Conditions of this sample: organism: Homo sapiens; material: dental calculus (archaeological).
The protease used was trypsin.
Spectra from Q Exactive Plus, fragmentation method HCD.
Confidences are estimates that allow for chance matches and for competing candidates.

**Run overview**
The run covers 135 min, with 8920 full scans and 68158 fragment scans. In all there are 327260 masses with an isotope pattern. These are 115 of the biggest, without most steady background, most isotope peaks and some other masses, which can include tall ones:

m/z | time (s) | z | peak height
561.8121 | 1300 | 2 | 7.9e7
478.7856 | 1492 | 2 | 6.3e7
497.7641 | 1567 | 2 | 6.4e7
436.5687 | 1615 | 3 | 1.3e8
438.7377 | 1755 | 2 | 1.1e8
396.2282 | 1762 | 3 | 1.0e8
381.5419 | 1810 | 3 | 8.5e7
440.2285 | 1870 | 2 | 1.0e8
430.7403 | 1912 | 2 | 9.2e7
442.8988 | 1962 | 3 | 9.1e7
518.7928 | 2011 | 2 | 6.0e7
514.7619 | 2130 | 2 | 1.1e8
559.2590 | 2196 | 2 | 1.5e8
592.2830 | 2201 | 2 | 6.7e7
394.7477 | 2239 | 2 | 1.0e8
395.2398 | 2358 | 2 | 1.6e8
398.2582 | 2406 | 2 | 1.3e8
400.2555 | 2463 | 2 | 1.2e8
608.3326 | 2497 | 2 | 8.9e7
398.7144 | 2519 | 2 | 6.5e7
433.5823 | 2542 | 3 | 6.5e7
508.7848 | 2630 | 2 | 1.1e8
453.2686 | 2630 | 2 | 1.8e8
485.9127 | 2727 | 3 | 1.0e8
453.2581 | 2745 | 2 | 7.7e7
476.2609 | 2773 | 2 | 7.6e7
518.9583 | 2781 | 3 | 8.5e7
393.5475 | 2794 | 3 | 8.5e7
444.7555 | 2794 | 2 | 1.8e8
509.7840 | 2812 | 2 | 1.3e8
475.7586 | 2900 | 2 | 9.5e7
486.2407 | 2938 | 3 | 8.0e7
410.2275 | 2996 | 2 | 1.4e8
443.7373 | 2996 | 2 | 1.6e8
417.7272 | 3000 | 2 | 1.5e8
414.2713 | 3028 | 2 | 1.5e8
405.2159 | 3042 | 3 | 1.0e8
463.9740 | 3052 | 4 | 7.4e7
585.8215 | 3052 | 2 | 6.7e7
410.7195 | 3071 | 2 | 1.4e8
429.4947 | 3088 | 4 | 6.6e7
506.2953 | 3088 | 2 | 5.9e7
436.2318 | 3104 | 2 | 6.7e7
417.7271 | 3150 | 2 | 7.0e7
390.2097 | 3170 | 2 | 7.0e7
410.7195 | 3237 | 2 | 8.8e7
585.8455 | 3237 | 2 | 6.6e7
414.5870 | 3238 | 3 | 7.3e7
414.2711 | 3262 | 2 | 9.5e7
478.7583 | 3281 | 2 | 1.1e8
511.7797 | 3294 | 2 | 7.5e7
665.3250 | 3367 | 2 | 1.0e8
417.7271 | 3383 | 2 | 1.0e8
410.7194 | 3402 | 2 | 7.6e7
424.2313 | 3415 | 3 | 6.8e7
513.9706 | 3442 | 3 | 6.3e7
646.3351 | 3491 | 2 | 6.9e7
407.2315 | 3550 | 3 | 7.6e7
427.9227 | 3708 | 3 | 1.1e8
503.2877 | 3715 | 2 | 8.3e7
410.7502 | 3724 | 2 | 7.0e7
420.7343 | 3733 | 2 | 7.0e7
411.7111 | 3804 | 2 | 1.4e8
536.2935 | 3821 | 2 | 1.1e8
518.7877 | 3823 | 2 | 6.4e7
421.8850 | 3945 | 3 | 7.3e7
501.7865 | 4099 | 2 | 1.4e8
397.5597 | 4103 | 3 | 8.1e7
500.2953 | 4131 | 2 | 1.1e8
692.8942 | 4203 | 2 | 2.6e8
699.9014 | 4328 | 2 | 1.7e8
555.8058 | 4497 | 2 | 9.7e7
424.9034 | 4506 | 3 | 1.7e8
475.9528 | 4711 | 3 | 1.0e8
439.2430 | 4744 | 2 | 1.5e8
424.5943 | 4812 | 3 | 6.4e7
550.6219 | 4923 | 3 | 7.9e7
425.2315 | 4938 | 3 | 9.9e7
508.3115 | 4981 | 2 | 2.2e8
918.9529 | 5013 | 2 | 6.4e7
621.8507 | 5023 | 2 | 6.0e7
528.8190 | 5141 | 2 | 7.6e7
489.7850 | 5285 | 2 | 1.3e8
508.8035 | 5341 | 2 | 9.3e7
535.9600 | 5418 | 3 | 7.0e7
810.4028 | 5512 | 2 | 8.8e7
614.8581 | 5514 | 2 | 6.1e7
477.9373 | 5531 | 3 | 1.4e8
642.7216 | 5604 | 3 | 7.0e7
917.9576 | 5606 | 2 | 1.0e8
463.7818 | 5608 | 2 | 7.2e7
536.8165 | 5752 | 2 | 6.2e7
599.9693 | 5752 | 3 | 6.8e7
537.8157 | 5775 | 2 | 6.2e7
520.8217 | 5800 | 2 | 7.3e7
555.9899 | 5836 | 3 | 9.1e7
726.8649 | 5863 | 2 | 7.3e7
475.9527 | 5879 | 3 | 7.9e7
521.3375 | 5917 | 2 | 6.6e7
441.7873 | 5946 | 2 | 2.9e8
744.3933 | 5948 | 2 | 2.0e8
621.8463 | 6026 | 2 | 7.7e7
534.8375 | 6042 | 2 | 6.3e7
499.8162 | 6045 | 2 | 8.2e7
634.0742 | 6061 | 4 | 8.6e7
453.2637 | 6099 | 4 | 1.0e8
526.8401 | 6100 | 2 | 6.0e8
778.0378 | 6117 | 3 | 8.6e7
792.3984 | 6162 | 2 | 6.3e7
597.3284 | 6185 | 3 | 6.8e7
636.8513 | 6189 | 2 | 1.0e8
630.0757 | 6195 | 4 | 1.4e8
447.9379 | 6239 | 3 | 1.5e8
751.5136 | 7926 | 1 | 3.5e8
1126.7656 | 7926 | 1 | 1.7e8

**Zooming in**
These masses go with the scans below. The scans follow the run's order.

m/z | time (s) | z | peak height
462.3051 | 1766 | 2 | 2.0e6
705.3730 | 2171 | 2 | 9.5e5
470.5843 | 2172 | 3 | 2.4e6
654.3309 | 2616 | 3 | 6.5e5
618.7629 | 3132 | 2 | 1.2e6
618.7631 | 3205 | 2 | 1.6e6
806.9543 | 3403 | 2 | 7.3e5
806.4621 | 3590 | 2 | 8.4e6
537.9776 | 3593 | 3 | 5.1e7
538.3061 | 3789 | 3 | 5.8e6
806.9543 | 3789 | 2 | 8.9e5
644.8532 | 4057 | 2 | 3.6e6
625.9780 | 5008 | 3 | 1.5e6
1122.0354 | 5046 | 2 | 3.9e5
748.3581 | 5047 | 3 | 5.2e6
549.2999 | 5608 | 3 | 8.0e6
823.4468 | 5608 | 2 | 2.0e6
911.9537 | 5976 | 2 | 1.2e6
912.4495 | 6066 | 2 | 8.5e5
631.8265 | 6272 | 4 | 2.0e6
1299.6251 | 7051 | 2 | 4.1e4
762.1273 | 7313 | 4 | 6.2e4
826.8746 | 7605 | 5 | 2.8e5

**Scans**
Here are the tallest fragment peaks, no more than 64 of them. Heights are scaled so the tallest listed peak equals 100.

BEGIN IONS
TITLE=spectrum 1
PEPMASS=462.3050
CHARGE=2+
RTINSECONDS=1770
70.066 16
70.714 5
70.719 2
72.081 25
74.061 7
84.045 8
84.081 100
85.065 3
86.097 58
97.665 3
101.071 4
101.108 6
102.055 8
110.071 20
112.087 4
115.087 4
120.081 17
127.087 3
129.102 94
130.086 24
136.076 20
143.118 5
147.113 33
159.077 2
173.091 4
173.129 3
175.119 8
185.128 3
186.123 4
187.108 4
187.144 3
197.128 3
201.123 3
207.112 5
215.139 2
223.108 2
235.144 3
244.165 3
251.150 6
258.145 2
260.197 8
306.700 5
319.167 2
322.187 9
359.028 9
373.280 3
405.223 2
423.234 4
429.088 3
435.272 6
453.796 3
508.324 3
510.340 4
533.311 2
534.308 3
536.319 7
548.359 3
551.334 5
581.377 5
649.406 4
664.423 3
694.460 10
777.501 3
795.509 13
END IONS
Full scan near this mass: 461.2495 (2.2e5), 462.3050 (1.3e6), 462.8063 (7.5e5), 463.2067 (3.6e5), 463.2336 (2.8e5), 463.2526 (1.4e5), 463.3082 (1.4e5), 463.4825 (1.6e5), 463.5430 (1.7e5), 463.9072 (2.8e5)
Sequence: KTLAHLLK, probability 0.99
Matched peaks:
74.061,imm T
84.081,imm K-NH3
86.097,imm L/I
101.108,a1
110.071,imm H
129.102,y1-H2O
130.086,y1-NH3
147.113,y1
260.197,y2
322.187,int(LAH)
373.280,y3
423.234,int(TLAH)
435.272,int(LAHL)
453.796,precursor-NH3 2+
510.340,y4
534.308,b5-NH3
551.334,b5
581.377,y5
694.460,y6
777.501,b7
795.509,y7

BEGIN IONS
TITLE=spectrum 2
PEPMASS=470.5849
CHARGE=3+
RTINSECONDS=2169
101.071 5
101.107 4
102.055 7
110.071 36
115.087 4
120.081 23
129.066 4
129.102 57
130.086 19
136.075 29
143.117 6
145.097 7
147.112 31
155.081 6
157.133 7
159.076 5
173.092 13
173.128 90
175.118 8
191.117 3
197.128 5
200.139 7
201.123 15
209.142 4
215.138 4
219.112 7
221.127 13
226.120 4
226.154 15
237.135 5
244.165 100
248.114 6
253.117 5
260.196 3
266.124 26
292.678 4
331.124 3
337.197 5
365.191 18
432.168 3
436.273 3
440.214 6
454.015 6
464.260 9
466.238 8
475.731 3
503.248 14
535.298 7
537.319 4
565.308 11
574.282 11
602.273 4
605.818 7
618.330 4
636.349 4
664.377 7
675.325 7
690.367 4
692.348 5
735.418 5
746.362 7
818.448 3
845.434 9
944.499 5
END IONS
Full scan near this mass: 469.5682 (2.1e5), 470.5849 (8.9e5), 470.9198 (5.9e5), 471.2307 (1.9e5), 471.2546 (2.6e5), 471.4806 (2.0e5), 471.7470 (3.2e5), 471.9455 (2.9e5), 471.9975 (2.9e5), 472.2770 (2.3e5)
Sequence: SLGAHVVATAGSDPK, probability 0.99
Matched peaks:
101.071,int(GA-CO)
101.107,imm K
110.071,imm H
129.066,int(GA)
129.102,y1-H2O
130.086,y1-NH3
145.097,int(AT-CO)
147.112,y1
155.081,int(AT-H2O)
173.092,int(AT)
173.128,a2
201.123,b2
226.154,y2-H2O
237.135,int(HV)
244.165,y2
266.124,int(GAH)
331.124,int(AGSD)
365.191,int(GAHV)
466.238,b5
503.248,y5
565.308,b6
574.282,y6
664.377,b7
675.325,y7
735.418,b8
746.362,y8
818.448,b9-H2O
845.434,y9
944.499,y10

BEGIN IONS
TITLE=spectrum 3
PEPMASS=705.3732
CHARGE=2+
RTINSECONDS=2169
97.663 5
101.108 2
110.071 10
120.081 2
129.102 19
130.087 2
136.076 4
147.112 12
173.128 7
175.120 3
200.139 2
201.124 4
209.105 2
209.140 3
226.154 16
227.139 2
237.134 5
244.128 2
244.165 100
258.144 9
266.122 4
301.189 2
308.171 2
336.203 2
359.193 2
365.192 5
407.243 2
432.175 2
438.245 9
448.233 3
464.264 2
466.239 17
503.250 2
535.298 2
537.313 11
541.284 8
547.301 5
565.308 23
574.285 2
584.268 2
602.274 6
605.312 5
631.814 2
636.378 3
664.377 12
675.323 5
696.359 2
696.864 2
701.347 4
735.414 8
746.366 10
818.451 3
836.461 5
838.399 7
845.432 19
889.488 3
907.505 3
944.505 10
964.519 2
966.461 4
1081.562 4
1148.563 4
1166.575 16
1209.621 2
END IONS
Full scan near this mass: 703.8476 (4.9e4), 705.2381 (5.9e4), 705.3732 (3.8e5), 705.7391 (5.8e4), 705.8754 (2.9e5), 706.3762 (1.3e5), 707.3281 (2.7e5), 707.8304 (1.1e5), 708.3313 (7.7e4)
Same neutral mass as scan 2, in a different charge state and at about the same time. The peaks in common include scan 2's y1, y2, y5, y6, y7, y8, y9 and y10.
Sequence: SLGAHVVATAGSDPK, probability 0.99
Matched peaks:
101.108,imm K
110.071,imm H
129.102,y1-H2O
130.087,y1-NH3
147.112,y1
173.128,a2
201.124,b2
209.105,int(AH)
209.140,int(HV-CO)
226.154,y2-H2O
227.139,y2-NH3
237.134,int(HV)
244.128,int(ATA)
244.165,y2
258.144,b3
266.122,int(GAH)
308.171,int(AHV)
336.203,int(HVV)
359.193,y3
365.192,int(GAHV)
438.245,a5
448.233,b5-H2O
466.239,b5
503.250,y5
537.313,a6
541.284,y11 2+
547.301,b6-H2O
565.308,b6
574.285,y6
605.312,y13 2+
636.378,a7
664.377,b7
675.323,y7
696.359,precursor-H2O 2+
696.864,precursor-NH3 2+
735.414,b8
746.366,y8
818.451,b9-H2O
836.461,b9
845.432,y9
889.488,b10-H2O
907.505,b10
944.505,y10
964.519,b11
1081.562,y11
1148.563,b13-H2O
1166.575,b13
1209.621,y13

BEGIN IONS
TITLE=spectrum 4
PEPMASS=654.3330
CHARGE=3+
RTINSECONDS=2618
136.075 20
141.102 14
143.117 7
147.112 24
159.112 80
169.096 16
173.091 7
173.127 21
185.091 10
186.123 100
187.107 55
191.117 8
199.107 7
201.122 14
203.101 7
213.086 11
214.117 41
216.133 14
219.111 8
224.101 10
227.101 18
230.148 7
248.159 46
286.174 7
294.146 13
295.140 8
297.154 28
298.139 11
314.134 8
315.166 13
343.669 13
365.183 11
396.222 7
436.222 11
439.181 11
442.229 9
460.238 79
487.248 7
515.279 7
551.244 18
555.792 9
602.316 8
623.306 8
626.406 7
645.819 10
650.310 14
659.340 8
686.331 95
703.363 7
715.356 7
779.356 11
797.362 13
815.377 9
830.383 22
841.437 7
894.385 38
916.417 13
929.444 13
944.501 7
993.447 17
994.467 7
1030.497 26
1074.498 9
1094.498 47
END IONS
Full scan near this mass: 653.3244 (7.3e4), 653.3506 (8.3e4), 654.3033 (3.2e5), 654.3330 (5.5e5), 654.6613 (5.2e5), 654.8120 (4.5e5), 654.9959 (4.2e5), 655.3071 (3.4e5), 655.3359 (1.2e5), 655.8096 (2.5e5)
Sequence: SVVSKN(deam)SLAGTTEPEPDTK, probability 0.65; SVVSKNSLAGTTEPEPDTK via the M+1 peak, probability 0.25
A deamidated peptide is hard to tell from a heavier isotope of the unmodified one.
Matched peaks (first sequence):
147.112,y1
159.112,a2
169.096,b2-H2O
173.091,y3-H2O 2+
173.127,int(SL-CO)
185.091,int(PD-CO)
187.107,b2
199.107,int(EP-CO)
201.122,int(SL)
203.101,int(TT)
213.086,int(PD)
216.133,int(SK)
227.101,int(EP)
230.148,y2-H2O
248.159,y2
286.174,b3
295.140,y5 2+
314.134,int(PDT)
343.669,y6 2+
439.181,int(PEPD)
442.229,y4-H2O
460.238,y4
686.331,y6
703.363,b7
797.362,y7-H2O
815.377,y7
916.417,y8
944.501,b10
1074.498,y10

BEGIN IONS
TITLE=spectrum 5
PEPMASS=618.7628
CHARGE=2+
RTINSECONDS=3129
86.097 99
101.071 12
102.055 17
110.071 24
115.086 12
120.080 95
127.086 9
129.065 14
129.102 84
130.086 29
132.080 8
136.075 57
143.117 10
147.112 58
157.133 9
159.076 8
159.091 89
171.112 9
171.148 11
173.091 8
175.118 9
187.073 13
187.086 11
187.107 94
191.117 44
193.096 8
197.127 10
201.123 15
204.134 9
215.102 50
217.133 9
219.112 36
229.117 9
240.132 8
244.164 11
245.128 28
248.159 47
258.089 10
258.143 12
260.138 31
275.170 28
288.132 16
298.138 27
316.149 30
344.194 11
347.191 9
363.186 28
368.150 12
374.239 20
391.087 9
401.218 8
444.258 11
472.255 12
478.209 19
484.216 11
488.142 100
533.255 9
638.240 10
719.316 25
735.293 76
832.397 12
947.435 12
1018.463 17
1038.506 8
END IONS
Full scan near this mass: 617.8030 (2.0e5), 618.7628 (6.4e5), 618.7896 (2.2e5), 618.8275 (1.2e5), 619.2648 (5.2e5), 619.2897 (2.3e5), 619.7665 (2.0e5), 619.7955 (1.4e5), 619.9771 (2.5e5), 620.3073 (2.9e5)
Sequence: DVTWPC(cam)N(deam)DTK, probability 0.99
Matched peaks:
129.102,y1-H2O
130.086,y1-NH3
147.112,y1
159.091,imm W
187.107,a2
215.102,b2
248.159,y2
298.138,b3-H2O
316.149,b3
363.186,y3
368.150,y6 2+
391.087,int(C(cam)N(deam)D)
478.209,y4
484.216,b4-H2O
488.142,int(PC(cam)N(deam)D)
638.240,y5
735.293,y6

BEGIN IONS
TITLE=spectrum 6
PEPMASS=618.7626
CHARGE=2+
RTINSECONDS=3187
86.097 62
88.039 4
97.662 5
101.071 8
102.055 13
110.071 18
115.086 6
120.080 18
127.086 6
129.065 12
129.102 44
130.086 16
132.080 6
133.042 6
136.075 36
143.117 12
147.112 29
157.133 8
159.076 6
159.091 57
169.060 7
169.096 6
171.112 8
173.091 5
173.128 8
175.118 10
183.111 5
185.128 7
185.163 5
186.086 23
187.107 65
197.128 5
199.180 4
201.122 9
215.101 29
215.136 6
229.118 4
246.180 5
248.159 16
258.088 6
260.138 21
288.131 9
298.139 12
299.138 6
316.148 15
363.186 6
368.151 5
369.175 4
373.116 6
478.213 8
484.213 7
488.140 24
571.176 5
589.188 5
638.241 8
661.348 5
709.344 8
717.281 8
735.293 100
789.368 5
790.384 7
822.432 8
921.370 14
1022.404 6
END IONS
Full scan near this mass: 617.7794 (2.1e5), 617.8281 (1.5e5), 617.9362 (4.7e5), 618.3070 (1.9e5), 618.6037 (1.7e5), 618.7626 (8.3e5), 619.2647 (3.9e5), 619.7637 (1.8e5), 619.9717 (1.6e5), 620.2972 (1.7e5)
Same precursor as scan 5. The peaks in common include that scan's b3, y1, y2, y3, y4, y5, y6 and y6 2+.
Sequence: DVTWPC(cam)N(deam)DTK, probability 0.99
Matched peaks:
88.039,a1
129.102,y1-H2O
130.086,y1-NH3
133.042,imm C(cam)
147.112,y1
159.091,imm W
173.128,int(VT-CO)
183.111,int(VT-H2O)
187.107,a2
201.122,int(VT)
215.101,b2
248.159,y2
258.088,int(PC(cam))
260.138,int(TW-CO)
288.131,int(TW)
298.139,b3-H2O
316.148,b3
363.186,y3
368.151,y6 2+
373.116,int(PC(cam)N(deam))
478.213,y4
484.213,b4-H2O
488.140,int(PC(cam)N(deam)D)
589.188,int(PC(cam)N(deam)DT)
638.241,y5
717.281,y6-H2O
735.293,y6
921.370,y7

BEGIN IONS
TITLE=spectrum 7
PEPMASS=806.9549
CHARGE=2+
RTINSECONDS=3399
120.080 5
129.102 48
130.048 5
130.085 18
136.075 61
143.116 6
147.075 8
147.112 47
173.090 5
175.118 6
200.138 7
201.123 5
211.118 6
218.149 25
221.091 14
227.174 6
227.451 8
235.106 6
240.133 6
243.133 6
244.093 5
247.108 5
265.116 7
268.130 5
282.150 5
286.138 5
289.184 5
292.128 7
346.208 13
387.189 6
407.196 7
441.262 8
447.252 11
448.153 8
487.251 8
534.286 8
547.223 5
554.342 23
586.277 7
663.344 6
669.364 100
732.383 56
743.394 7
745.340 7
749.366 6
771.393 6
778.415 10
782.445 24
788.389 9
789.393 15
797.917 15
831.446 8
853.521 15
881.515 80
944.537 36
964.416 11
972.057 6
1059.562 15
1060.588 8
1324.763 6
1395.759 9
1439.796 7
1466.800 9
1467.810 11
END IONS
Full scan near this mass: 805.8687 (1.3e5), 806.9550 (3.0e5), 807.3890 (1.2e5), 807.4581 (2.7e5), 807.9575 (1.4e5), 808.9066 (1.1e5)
Sequence: ARAAAIN(deam)LVPTSTGAAK, probability 0.70; ARAAALN(deam)IVPTSTGAAK, probability 0.25
Mass alone cannot separate the I and L versions.
Matched peaks (first sequence):
129.102,y1-H2O
130.085,y1-NH3
147.112,y1
200.138,y2-H2O
201.123,y2-NH3
211.118,b2-NH3
218.149,y2
268.130,int(PTS-H2O)
282.150,b3-NH3
286.138,int(PTS)
289.184,y3
346.208,y4
441.262,b5
447.252,y5
534.286,y6
554.342,b6
669.364,b7
732.383,y8
782.445,b8
831.446,y9
853.521,a9
881.515,b9
944.537,y10
1059.562,y11
1395.759,b15
1466.800,b16
1467.810,b16 isotope

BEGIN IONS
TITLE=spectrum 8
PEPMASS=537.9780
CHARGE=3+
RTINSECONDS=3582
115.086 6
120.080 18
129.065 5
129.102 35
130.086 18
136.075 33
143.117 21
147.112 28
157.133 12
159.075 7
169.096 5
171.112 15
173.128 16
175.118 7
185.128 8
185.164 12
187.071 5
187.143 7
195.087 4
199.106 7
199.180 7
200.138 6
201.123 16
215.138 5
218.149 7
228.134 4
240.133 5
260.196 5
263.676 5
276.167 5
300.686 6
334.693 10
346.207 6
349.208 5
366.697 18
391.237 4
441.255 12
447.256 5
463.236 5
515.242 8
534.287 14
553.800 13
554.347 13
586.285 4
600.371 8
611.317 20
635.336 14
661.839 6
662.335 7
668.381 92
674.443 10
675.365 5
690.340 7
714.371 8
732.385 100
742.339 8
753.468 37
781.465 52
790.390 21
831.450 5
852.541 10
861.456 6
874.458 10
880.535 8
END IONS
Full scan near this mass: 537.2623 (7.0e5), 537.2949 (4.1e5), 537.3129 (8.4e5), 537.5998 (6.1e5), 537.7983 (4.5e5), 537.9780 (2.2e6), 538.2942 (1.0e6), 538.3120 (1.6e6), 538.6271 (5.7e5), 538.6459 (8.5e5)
Sequence: ARAAAINLVPTSTGAAK, probability 0.65; ARAAALNIVPTSTGAAK, probability 0.35
Mass alone cannot separate the I and L versions.
Matched peaks (first sequence):
129.065,int(GA)
129.102,y1-H2O
130.086,y1-NH3
147.112,y1
157.133,int(AI-CO)
159.075,int(TG)
171.112,int(PT-CO)
185.128,int(AI)
199.106,int(PT)
200.138,y2-H2O
201.123,y2-NH3
218.149,y2
228.134,int(IN)
334.693,b7 2+
346.207,y4
366.697,y8 2+
391.237,b8 2+
441.255,b5
447.256,y5
515.242,int(PTSTGA)
534.287,y6
635.336,y7
668.381,b7
714.371,y8-H2O
732.385,y8
753.468,a8
781.465,b8
831.450,y9
852.541,a9
880.535,b9

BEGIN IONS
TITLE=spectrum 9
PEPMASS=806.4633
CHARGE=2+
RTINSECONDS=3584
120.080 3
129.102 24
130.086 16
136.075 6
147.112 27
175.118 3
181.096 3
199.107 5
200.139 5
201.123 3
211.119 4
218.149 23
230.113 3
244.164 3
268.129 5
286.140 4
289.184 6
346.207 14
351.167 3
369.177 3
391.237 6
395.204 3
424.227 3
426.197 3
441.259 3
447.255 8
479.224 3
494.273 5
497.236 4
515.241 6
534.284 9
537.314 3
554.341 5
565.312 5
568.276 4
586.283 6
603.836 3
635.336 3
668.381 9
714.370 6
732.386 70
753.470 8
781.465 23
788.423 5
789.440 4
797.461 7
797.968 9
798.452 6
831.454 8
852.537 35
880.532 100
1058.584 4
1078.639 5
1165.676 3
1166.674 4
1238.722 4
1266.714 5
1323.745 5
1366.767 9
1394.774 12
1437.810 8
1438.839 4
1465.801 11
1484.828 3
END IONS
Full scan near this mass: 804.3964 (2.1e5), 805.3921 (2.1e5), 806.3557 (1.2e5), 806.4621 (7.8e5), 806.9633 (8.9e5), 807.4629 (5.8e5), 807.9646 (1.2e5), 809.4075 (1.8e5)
Sequence: ARAAAINLVPTSTGAAK, probability 0.65; ARAAALNIVPTSTGAAK, probability 0.35
Mass alone cannot separate the I and L versions.
Matched peaks (first sequence):
129.102,y1-H2O
130.086,y1-NH3
147.112,y1
181.096,int(PT-H2O)
199.107,int(PT)
200.139,y2-H2O
201.123,y2-NH3
211.119,b2-NH3
218.149,y2
230.113,int(TGA)
268.129,int(PTS-H2O)
286.140,int(PTS)
289.184,y3
346.207,y4
391.237,b8 2+
424.227,b5-NH3
441.259,b5
447.255,y5
515.241,int(PTSTGA)
534.284,y6
537.314,b6-NH3
554.341,b6
635.336,y7
668.381,b7
714.370,y8-H2O
732.386,y8
753.470,a8
781.465,b8
797.461,precursor-H2O 2+
797.968,precursor-H2O 2+ isotope
831.454,y9
852.537,a9
880.532,b9
1058.584,y11
1078.639,b11
1165.676,b12
1166.674,b12 isotope
1238.722,a13
1266.714,b13
1323.745,b14
1366.767,y15-H2O
1394.774,b15
1437.810,a16
1465.801,b16

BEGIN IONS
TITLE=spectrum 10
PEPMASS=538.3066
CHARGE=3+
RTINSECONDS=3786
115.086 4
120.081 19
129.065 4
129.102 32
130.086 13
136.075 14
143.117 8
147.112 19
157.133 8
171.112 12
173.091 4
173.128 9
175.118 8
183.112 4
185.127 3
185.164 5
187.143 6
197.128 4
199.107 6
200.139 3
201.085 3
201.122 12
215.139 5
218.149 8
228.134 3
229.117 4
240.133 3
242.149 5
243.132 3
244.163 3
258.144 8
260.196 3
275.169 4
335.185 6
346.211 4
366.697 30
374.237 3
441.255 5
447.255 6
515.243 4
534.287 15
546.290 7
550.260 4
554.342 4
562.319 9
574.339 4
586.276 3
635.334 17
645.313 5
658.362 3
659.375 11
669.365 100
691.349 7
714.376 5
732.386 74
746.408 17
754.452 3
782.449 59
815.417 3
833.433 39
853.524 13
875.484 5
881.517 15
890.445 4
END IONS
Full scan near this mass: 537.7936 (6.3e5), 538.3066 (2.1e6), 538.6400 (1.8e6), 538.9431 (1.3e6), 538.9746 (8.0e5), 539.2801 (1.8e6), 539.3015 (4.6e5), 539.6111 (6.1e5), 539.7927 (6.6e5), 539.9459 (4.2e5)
Sequence: ARAAAIN(deam)LVPTSTGAAK, probability 0.70; ARAAALN(deam)IVPTSTGAAK, probability 0.25
Mass alone cannot separate the I and L versions.
Matched peaks (first sequence):
129.065,int(GA)
129.102,y1-H2O
130.086,y1-NH3
147.112,y1
157.133,int(AI-CO)
171.112,int(PT-CO)
185.127,int(AI)
197.128,int(VP)
199.107,int(PT)
200.139,y2-H2O
201.122,y2-NH3
218.149,y2
229.117,int(IN(deam))
335.185,b7 2+
346.211,y4
366.697,y8 2+
441.255,b5
447.255,y5
515.243,int(PTSTGA)
534.287,y6
554.342,b6
635.334,y7
669.365,b7
714.376,y8-H2O
732.386,y8
754.452,a8
782.449,b8
853.524,a9
881.517,b9

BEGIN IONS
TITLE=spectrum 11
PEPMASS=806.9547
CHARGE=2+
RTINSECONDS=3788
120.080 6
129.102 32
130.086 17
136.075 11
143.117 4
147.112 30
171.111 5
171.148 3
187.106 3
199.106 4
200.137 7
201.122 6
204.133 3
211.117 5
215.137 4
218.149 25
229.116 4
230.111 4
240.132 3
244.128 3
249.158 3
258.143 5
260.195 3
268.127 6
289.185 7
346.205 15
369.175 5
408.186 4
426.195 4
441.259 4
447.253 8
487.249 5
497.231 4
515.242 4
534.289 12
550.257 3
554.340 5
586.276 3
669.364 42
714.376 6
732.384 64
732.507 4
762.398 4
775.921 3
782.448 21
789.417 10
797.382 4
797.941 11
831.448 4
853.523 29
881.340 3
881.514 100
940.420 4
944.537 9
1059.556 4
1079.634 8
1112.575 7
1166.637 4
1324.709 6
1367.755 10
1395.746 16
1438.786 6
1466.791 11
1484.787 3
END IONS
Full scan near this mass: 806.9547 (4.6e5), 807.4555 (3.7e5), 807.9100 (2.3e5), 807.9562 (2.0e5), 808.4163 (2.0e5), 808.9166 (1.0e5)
Sequence: ARAAAIN(deam)LVPTSTGAAK, probability 0.70; ARAAALN(deam)IVPTSTGAAK, probability 0.25
Mass alone cannot separate the I and L versions.
Matched peaks (first sequence):
129.102,y1-H2O
130.086,y1-NH3
147.112,y1
171.111,int(PT-CO)
199.106,int(PT)
200.137,y2-H2O
201.122,y2-NH3
211.117,b2-NH3
218.149,y2
229.116,int(IN(deam))
230.111,int(TGA)
289.185,y3
346.205,y4
441.259,b5
447.253,y5
515.242,int(PTSTGA)
534.289,y6
554.340,b6
669.364,b7
714.376,y8-H2O
732.384,y8
782.448,b8
797.941,precursor-H2O 2+
831.448,y9
853.523,a9
881.514,b9
944.537,y10
1059.556,y11
1166.637,b12
1324.709,b14
1367.755,y15-H2O
1395.746,b15
1438.786,a16
1466.791,b16

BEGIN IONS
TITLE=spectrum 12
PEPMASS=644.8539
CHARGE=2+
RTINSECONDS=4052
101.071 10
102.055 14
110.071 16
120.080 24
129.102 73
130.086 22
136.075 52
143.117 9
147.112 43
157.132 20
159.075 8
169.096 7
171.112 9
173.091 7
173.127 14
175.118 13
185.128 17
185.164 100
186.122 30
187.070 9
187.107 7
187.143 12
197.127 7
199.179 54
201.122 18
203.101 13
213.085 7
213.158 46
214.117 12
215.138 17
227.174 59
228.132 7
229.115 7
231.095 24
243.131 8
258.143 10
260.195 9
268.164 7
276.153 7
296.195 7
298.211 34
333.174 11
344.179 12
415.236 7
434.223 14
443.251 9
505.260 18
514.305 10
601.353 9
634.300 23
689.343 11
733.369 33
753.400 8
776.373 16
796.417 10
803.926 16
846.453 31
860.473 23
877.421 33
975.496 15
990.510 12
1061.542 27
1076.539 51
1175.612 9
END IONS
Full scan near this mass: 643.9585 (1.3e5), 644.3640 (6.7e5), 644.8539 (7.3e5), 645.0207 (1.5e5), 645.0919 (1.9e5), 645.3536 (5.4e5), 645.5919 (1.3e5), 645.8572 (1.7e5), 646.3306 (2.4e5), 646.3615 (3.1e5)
Sequence: IVTELVQ(deam)ATGEK, probability 0.99
Matched peaks:
102.055,imm E
129.102,y1-H2O
130.086,y1-NH3
147.112,y1
185.164,a2
213.158,b2
258.143,y2-H2O
276.153,y2
296.195,b3-H2O
333.174,y3
344.179,int(TEL)
434.223,y4
443.251,b4
505.260,y5
634.300,y6
733.369,y7
846.453,y8
975.496,y9
1076.539,y10
1175.612,y11

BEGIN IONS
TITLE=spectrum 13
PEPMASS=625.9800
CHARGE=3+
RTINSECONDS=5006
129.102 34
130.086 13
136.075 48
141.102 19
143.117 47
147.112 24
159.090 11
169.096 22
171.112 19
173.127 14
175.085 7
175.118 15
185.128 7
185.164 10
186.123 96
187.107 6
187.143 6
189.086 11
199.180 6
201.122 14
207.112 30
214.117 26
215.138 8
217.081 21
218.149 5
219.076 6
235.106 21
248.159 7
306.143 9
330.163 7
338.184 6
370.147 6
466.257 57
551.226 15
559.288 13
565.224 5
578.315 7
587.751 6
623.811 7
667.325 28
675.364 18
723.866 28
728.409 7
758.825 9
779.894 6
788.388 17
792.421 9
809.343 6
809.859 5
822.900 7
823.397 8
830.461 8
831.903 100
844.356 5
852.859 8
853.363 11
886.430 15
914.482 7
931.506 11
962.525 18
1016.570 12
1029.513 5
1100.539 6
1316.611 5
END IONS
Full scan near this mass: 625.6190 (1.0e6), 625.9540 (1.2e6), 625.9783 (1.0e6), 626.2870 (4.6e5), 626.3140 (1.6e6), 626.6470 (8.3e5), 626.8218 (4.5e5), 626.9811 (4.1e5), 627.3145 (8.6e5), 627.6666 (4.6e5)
Sequence: NVSELSEADWETLRAR, probability 0.99
Matched peaks:
159.090,imm W
169.096,int(VS-H2O)
173.127,int(LS-CO)
175.118,y1
186.123,a2
187.107,int(VS)
187.143,int(TL-CO)
189.086,int(SE-CO)
201.122,int(LS)
214.117,b2
215.138,int(TL)
217.081,int(SE)
330.163,int(SEL)
466.257,y7 2+
559.288,y9 2+
623.811,y10 2+
667.325,y11 2+
723.866,y12 2+
788.388,y13 2+
822.900,y14-H2O 2+
823.397,y14-NH3 2+
831.903,y14 2+
914.482,y7-NH3
931.506,y7
1029.513,y8-NH3
1100.539,y9-NH3
1316.611,y11-NH3

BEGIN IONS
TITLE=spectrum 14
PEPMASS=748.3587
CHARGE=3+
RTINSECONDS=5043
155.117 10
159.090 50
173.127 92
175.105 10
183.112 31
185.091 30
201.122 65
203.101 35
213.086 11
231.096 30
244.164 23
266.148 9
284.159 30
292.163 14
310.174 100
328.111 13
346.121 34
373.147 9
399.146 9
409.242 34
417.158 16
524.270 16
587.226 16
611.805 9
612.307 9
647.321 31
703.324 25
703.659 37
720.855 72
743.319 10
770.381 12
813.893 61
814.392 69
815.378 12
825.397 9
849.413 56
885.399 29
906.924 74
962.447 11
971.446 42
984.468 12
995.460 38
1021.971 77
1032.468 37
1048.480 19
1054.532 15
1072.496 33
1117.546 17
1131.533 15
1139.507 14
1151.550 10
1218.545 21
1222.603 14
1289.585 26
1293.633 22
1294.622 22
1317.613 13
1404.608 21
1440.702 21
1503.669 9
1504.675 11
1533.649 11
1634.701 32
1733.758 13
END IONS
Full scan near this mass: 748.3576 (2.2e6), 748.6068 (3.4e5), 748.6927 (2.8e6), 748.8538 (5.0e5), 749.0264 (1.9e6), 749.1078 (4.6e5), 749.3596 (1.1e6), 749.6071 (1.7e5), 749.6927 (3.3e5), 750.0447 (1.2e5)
Sequence: VTTEDAWFAARPSGTEDVYK, probability 0.99
Matched peaks:
159.090,imm W
173.127,a2
175.105,int(TT-CO)
183.112,b2-H2O
185.091,int(PS)
201.122,b2
203.101,int(TT)
213.086,int(TE-H2O)
231.096,int(TE)
284.159,b3-H2O
292.163,y2-H2O
310.174,y2
328.111,int(TED-H2O)
346.121,int(TED)
373.147,int(DAW)
409.242,y3
417.158,int(TEDA)
524.270,y4
587.226,int(PSGTED)
611.805,y11 2+
612.307,y11 2+ isotope
647.321,y12 2+
720.855,y13 2+
813.893,y14 2+
814.392,y14 2+ isotope
849.413,y15 2+
906.924,y16 2+
962.447,y17-H2O 2+
971.446,y17 2+
995.460,y9
1021.971,y18 2+
1072.496,y19 2+
1222.603,y11
1293.633,y12
1440.702,y13

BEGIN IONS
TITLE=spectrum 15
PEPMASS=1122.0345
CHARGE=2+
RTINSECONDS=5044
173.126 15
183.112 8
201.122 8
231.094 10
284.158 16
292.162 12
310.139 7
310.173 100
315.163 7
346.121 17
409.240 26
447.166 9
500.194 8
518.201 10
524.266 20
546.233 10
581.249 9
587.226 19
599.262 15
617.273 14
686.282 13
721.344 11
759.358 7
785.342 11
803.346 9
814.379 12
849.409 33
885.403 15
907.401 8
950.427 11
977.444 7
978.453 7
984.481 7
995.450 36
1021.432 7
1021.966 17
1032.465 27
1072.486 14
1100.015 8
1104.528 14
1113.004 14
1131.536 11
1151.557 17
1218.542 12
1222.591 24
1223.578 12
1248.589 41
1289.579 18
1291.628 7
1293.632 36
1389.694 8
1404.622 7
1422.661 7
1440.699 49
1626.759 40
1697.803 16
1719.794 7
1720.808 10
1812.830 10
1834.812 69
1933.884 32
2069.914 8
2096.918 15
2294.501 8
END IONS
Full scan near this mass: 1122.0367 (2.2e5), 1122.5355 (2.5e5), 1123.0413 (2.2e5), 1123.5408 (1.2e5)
The same neutral mass as scan 14, in a different charge state and at about the same time. Recurring here: that scan's y4, y9, y11, y12, y13, y15 2+, y18 2+ and y19 2+.
Sequence: VTTEDAWFAARPSGTEDVYK, probability 0.99
Matched peaks:
173.126,a2
183.112,b2-H2O
201.122,b2
231.094,int(TE)
284.158,b3-H2O
292.162,y2-H2O
310.173,y2
346.121,int(TED)
409.240,y3
447.166,int(TTED)
524.266,y4
546.233,b5
587.226,int(PSGTED)
599.262,b6-H2O
617.273,b6
785.342,b7-H2O
803.346,b7
849.409,y15 2+
950.427,b8
977.444,y9-H2O
978.453,y9-NH3
995.450,y9
1021.432,b9
1021.966,y18 2+
1072.486,y19 2+
1113.004,precursor-H2O 2+
1151.557,y10
1222.591,y11
1248.589,b11
1293.632,y12
1422.661,y13-H2O
1440.699,y13
1626.759,y14
1697.803,y15
1719.794,b16
1720.808,b16 isotope
1812.830,y16
1834.812,b17
1933.884,b18
2096.918,b19

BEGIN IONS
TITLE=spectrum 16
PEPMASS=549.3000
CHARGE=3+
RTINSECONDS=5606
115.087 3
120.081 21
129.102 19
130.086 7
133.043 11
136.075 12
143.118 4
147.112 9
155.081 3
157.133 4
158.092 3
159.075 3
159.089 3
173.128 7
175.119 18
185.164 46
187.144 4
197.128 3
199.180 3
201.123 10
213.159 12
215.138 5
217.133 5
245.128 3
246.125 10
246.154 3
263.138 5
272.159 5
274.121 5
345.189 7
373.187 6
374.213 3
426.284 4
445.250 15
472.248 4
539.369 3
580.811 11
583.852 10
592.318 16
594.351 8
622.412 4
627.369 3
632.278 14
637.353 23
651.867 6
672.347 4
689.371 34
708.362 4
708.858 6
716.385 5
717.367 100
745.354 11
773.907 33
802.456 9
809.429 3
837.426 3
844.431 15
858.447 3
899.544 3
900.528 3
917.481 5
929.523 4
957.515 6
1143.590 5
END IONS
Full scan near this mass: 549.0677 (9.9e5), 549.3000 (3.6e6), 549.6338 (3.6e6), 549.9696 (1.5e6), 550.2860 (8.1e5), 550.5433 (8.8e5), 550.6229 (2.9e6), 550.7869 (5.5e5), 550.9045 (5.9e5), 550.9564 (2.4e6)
Sequence: VLC(cam)ISRDLPFAQAR, probability 0.99
Matched peaks:
120.081,imm F
133.043,imm C(cam)
158.092,y1-NH3
173.128,int(IS-CO)
175.119,y1
185.164,a2
201.123,int(IS)
213.159,b2
217.133,int(PF-CO)
245.128,int(PF)
246.125,int(LC(cam)-CO)
246.154,y2
274.121,int(LC(cam))
345.189,y6 2+
373.187,b3
374.213,y3
445.250,y4
472.248,int(ISRD)
580.811,y10 2+
592.318,y5
637.353,y11 2+
672.347,y6-NH3
689.371,y6
708.362,y12-H2O 2+
708.858,y12-NH3 2+
717.367,y12 2+
773.907,y13 2+
802.456,y7
844.431,b7
917.481,y8
929.523,a8
957.515,b8
1143.590,y10-NH3

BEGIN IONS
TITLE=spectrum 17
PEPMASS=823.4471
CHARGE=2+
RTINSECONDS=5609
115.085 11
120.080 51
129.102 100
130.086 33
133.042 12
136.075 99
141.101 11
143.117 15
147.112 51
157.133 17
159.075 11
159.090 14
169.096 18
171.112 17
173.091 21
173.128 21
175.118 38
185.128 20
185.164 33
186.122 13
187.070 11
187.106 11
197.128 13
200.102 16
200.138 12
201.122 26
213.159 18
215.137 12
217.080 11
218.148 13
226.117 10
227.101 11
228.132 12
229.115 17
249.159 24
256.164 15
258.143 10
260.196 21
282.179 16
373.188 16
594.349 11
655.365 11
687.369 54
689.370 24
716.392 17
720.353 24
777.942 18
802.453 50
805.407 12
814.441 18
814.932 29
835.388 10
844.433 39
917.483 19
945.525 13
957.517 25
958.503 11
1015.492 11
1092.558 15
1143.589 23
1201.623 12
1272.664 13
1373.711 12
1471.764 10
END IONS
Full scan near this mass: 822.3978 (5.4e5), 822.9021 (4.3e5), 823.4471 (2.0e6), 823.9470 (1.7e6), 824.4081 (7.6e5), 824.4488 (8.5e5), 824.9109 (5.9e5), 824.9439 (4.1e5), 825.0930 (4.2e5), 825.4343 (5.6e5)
The same neutral mass as scan 16, at another charge and at about the same time. Recurring here: scan 16's b2, b3, b7, b8, y1, y6, y7 and y8.
Sequence: VLC(cam)ISRDLPFAQAR, probability 0.99
Matched peaks:
120.080,imm F
133.042,imm C(cam)
175.118,y1
185.164,a2
213.159,b2
373.188,b3
689.370,y6
802.453,y7
814.441,precursor-H2O 2+
814.932,precursor-NH3 2+
844.433,b7
917.483,y8
957.517,b8
1143.589,y10-NH3
1201.623,b10
1272.664,b11
1471.764,b13

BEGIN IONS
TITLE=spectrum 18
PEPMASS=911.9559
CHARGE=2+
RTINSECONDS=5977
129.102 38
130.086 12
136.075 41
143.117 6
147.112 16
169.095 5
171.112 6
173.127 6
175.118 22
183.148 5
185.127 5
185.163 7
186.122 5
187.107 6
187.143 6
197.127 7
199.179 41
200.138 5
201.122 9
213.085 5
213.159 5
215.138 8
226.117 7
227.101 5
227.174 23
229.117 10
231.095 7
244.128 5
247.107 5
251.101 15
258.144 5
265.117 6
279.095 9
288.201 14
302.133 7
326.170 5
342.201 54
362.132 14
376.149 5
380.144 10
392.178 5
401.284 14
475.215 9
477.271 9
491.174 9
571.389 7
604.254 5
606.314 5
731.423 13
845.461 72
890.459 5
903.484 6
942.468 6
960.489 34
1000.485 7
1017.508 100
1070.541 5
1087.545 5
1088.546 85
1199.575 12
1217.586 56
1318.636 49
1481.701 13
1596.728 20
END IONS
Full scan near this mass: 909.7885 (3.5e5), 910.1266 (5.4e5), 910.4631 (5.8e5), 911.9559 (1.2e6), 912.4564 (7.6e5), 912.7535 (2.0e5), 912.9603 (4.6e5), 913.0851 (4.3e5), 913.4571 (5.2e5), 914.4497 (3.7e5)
Sequence: LLDYTEAGDNC(cam)GLLLR, probability 0.99
Matched peaks:
136.075,imm Y
143.117,int(GL-CO)
171.112,int(GL)
175.118,y1
199.179,a2
201.122,int(LD-CO)
213.085,int(TE-H2O)
227.174,b2
229.117,int(LD)
231.095,int(TE)
247.107,int(YT-H2O)
251.101,int(DY-CO)
265.117,int(YT)
279.095,int(DY)
288.201,y2
302.133,int(TEA)
342.201,b3
362.132,int(DYT-H2O)
380.144,int(DYT)
392.178,int(LDY)
401.284,y3
571.389,y5
606.314,b5
731.423,y6
845.461,y7
960.489,y8
1000.485,y9-NH3
1017.508,y9
1070.541,y10-H2O
1088.546,y10
1199.575,y11-H2O
1217.586,y11
1318.636,y12
1481.701,y13
1596.728,y14

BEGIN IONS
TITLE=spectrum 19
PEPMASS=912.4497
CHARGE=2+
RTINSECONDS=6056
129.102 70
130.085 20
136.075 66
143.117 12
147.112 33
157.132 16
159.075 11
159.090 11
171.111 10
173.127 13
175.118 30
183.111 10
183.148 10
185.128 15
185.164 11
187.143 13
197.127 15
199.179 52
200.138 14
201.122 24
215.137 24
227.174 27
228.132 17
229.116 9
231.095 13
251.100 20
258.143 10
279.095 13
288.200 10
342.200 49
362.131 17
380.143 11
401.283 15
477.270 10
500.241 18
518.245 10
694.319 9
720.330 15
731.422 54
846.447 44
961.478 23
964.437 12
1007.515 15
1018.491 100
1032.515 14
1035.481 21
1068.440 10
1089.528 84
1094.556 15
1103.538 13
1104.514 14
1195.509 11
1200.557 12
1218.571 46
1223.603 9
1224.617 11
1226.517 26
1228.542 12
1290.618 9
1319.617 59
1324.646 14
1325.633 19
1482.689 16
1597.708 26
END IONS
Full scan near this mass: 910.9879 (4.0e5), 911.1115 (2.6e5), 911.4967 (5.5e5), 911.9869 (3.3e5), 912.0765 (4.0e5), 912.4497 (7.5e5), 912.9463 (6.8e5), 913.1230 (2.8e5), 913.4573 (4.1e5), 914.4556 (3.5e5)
Compared with scan 18, the neutral mass is about 0.99 Da heavier. Recurring here: that scan's b2, b3, y1, y2, y3 and y6. Shifted by that mass: that scan's y7 to 846.447, y8 to 961.478, y9 to 1018.491, y10 to 1089.528, y11 to 1218.571.
Sequence: LLDYTEAGDN(deam)C(cam)GLLLR, probability 0.99
Matched peaks:
136.075,imm Y
143.117,int(GL-CO)
171.111,int(GL)
175.118,y1
199.179,a2
201.122,int(LD-CO)
227.174,b2
229.116,int(LD)
231.095,int(TE)
251.100,int(DY-CO)
279.095,int(DY)
288.200,y2
342.200,b3
362.131,int(DYT-H2O)
380.143,int(DYT)
401.283,y3
731.422,y6
846.447,y7
961.478,y8
1018.491,y9
1089.528,y10
1200.557,y11-H2O
1218.571,y11
1319.617,y12
1482.689,y13
1597.708,y14

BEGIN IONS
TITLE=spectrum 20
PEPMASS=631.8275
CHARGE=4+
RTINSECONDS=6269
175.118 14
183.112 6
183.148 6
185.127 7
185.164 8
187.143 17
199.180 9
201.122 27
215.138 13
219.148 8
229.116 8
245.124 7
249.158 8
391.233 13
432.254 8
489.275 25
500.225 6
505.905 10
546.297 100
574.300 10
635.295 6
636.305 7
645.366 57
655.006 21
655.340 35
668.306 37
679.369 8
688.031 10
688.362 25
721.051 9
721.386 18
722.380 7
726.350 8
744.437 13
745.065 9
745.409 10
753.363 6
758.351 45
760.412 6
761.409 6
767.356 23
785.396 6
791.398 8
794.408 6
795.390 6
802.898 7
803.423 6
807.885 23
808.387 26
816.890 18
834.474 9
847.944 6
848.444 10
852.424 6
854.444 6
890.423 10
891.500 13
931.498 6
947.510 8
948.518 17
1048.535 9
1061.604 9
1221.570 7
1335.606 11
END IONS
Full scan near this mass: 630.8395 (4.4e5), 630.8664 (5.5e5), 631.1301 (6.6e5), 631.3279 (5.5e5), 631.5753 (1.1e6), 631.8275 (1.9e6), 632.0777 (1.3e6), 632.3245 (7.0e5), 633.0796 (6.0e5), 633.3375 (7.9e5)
Sequence: VM(ox)HEYERLFNPTVFVVGGGISR via the M+1 peak, probability 0.90
Matched peaks:
175.118,y1
183.112,b2-CH4SO
201.122,int(TV)
245.124,y2-NH3
432.254,y4
489.275,y5
546.297,y6
645.366,y7
668.306,b10 2+
744.437,y8
758.351,b12-H2O 2+
767.356,b12 2+
807.885,b13-H2O 2+
808.387,b13-NH3 2+
816.890,b13 2+
890.423,b14 2+
891.500,y9
1221.570,b9
1335.606,b10

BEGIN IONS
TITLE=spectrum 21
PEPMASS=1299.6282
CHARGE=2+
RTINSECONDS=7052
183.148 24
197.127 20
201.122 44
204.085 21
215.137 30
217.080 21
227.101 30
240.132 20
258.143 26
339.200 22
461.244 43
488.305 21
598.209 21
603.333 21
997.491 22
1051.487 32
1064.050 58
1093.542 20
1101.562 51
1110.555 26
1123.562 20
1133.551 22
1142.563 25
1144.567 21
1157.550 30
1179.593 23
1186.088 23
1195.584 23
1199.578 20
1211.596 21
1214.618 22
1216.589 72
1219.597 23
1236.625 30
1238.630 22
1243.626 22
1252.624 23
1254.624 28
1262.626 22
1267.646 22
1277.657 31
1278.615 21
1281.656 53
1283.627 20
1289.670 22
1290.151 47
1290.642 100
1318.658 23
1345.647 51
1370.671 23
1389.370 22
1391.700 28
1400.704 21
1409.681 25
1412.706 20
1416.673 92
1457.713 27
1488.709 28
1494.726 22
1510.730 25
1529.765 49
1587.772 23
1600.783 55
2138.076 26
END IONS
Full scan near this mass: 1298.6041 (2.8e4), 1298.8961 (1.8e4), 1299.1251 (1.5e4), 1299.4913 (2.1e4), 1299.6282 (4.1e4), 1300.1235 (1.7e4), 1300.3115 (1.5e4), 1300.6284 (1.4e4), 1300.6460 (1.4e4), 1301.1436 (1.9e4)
Sequence: SLSFN(deam)GYDIAIAEDGEQALDVIEK, probability 0.85; SLSFNGYDIAIAEDGEQALDVIEK via the M+1 peak, probability 0.05
A deamidated peptide is hard to tell from a heavier isotope of the unmodified one.
Matched peaks (first sequence):
201.122,b2
258.143,y2-H2O
488.305,y4
603.333,y5
1051.487,b10-H2O
1101.562,y10
1199.578,y22 2+
1216.589,y11
1290.642,precursor-H2O 2+
1345.647,y12
1416.673,y13
1529.765,y14
1600.783,y15

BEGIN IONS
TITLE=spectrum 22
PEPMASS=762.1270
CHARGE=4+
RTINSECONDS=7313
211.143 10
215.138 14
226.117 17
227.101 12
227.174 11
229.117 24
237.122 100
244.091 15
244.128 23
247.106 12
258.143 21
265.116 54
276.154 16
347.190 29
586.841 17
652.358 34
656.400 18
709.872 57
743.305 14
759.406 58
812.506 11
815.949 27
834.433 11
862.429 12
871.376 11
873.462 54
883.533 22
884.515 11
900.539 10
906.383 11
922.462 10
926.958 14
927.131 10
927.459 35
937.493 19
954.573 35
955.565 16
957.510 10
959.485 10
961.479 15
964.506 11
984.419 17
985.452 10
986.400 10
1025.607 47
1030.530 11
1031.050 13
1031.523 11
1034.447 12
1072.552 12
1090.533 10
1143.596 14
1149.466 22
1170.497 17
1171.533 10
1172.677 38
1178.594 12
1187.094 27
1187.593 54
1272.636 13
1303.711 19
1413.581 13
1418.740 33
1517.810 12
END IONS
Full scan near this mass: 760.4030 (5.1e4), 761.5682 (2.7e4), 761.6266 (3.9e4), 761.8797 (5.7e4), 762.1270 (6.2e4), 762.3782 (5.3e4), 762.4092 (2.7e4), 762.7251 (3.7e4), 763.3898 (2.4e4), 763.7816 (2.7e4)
Sequence: YTYDKPESWQDLVDMFAAARPVIAEK via the M+2 peak, probability 0.99
Matched peaks:
227.101,int(PE)
229.117,int(DL)
237.122,a2
244.091,int(QD)
244.128,int(DK)
247.106,b2-H2O
258.143,y2-H2O
265.116,b2
276.154,y2
347.190,y3
586.841,y11 2+
652.358,y12 2+
656.400,y6
709.872,y13 2+
759.406,y14 2+
812.506,y7
815.949,y15 2+
834.433,y22 3+
873.462,y16 2+
883.533,y8
927.131,y24 3+
927.459,y24 3+ isotope
937.493,y17 2+
954.573,y9
984.419,b8
1025.607,y10
1030.530,y18 2+
1170.497,b9
1172.677,y11
1178.594,y21-NH3 2+
1187.094,y21 2+
1187.593,y21 2+ isotope
1303.711,y12
1413.581,b11
1418.740,y13
1517.810,y14

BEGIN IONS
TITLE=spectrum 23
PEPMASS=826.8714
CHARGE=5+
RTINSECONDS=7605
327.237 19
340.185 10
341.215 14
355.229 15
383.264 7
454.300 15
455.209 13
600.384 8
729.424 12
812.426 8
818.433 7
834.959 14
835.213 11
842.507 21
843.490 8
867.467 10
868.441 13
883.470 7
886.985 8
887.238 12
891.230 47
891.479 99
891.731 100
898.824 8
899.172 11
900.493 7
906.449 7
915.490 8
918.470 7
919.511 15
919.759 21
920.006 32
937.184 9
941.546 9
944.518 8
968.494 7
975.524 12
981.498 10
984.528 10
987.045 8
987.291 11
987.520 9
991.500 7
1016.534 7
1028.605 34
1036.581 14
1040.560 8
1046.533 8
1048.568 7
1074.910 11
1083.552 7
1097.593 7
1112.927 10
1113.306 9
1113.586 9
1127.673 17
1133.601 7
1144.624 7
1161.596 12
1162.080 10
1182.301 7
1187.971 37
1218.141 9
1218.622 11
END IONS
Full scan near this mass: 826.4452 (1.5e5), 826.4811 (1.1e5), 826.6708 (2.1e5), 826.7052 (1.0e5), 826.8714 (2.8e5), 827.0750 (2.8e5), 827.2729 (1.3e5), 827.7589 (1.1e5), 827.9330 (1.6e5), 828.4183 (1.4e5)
Sequence: AIGLVIPELN(deam)GKLDGSAQRVPVATGSLTELVSVLERPVTK via the M+2 peak, probability 0.85; something else, probability 0.15
Matched peaks:
327.237,a4
340.185,int(IPE)
355.229,b4
383.264,int(IGLV)
454.300,b5
455.209,int(PELN(deam))
600.384,y5
729.424,y6
842.507,y7
937.184,y27 3+
1028.605,y9
1036.581,y30 3+
1074.910,y31 3+
1127.673,y10
1187.971,y34 3+

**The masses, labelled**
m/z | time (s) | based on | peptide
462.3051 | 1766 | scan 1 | KTLAHLLK
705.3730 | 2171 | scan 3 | SLGAHVVATAGSDPK
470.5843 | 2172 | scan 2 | SLGAHVVATAGSDPK
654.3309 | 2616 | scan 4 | SVVSKN(deam)SLAGTTEPEPDTK (uncertain)
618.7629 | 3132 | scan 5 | DVTWPC(cam)N(deam)DTK
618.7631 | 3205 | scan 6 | DVTWPC(cam)N(deam)DTK
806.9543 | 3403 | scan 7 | ARAAAIN(deam)LVPTSTGAAK (I or L uncertain)
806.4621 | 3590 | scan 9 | ARAAAINLVPTSTGAAK (I or L uncertain)
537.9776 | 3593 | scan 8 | ARAAAINLVPTSTGAAK (I or L uncertain)
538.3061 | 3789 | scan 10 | ARAAAIN(deam)LVPTSTGAAK (I or L uncertain)
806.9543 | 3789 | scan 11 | ARAAAIN(deam)LVPTSTGAAK (I or L uncertain)
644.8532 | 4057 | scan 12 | IVTELVQ(deam)ATGEK
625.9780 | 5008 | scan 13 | NVSELSEADWETLRAR
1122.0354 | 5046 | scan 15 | VTTEDAWFAARPSGTEDVYK
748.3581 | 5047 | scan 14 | VTTEDAWFAARPSGTEDVYK
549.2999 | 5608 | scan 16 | VLC(cam)ISRDLPFAQAR
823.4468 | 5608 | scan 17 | VLC(cam)ISRDLPFAQAR
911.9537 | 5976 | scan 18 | LLDYTEAGDNC(cam)GLLLR
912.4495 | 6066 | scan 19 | LLDYTEAGDN(deam)C(cam)GLLLR
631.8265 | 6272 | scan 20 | VM(ox)HEYERLFNPTVFVVGGGISR via the M+1 peak
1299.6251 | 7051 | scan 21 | SLSFN(deam)GYDIAIAEDGEQALDVIEK
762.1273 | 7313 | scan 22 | YTYDKPESWQDLVDMFAAARPVIAEK via the M+2 peak
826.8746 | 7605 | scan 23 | AIGLVIPELN(deam)GKLDGSAQRVPVATGSLTELVSVLERPVTK via the M+2 peak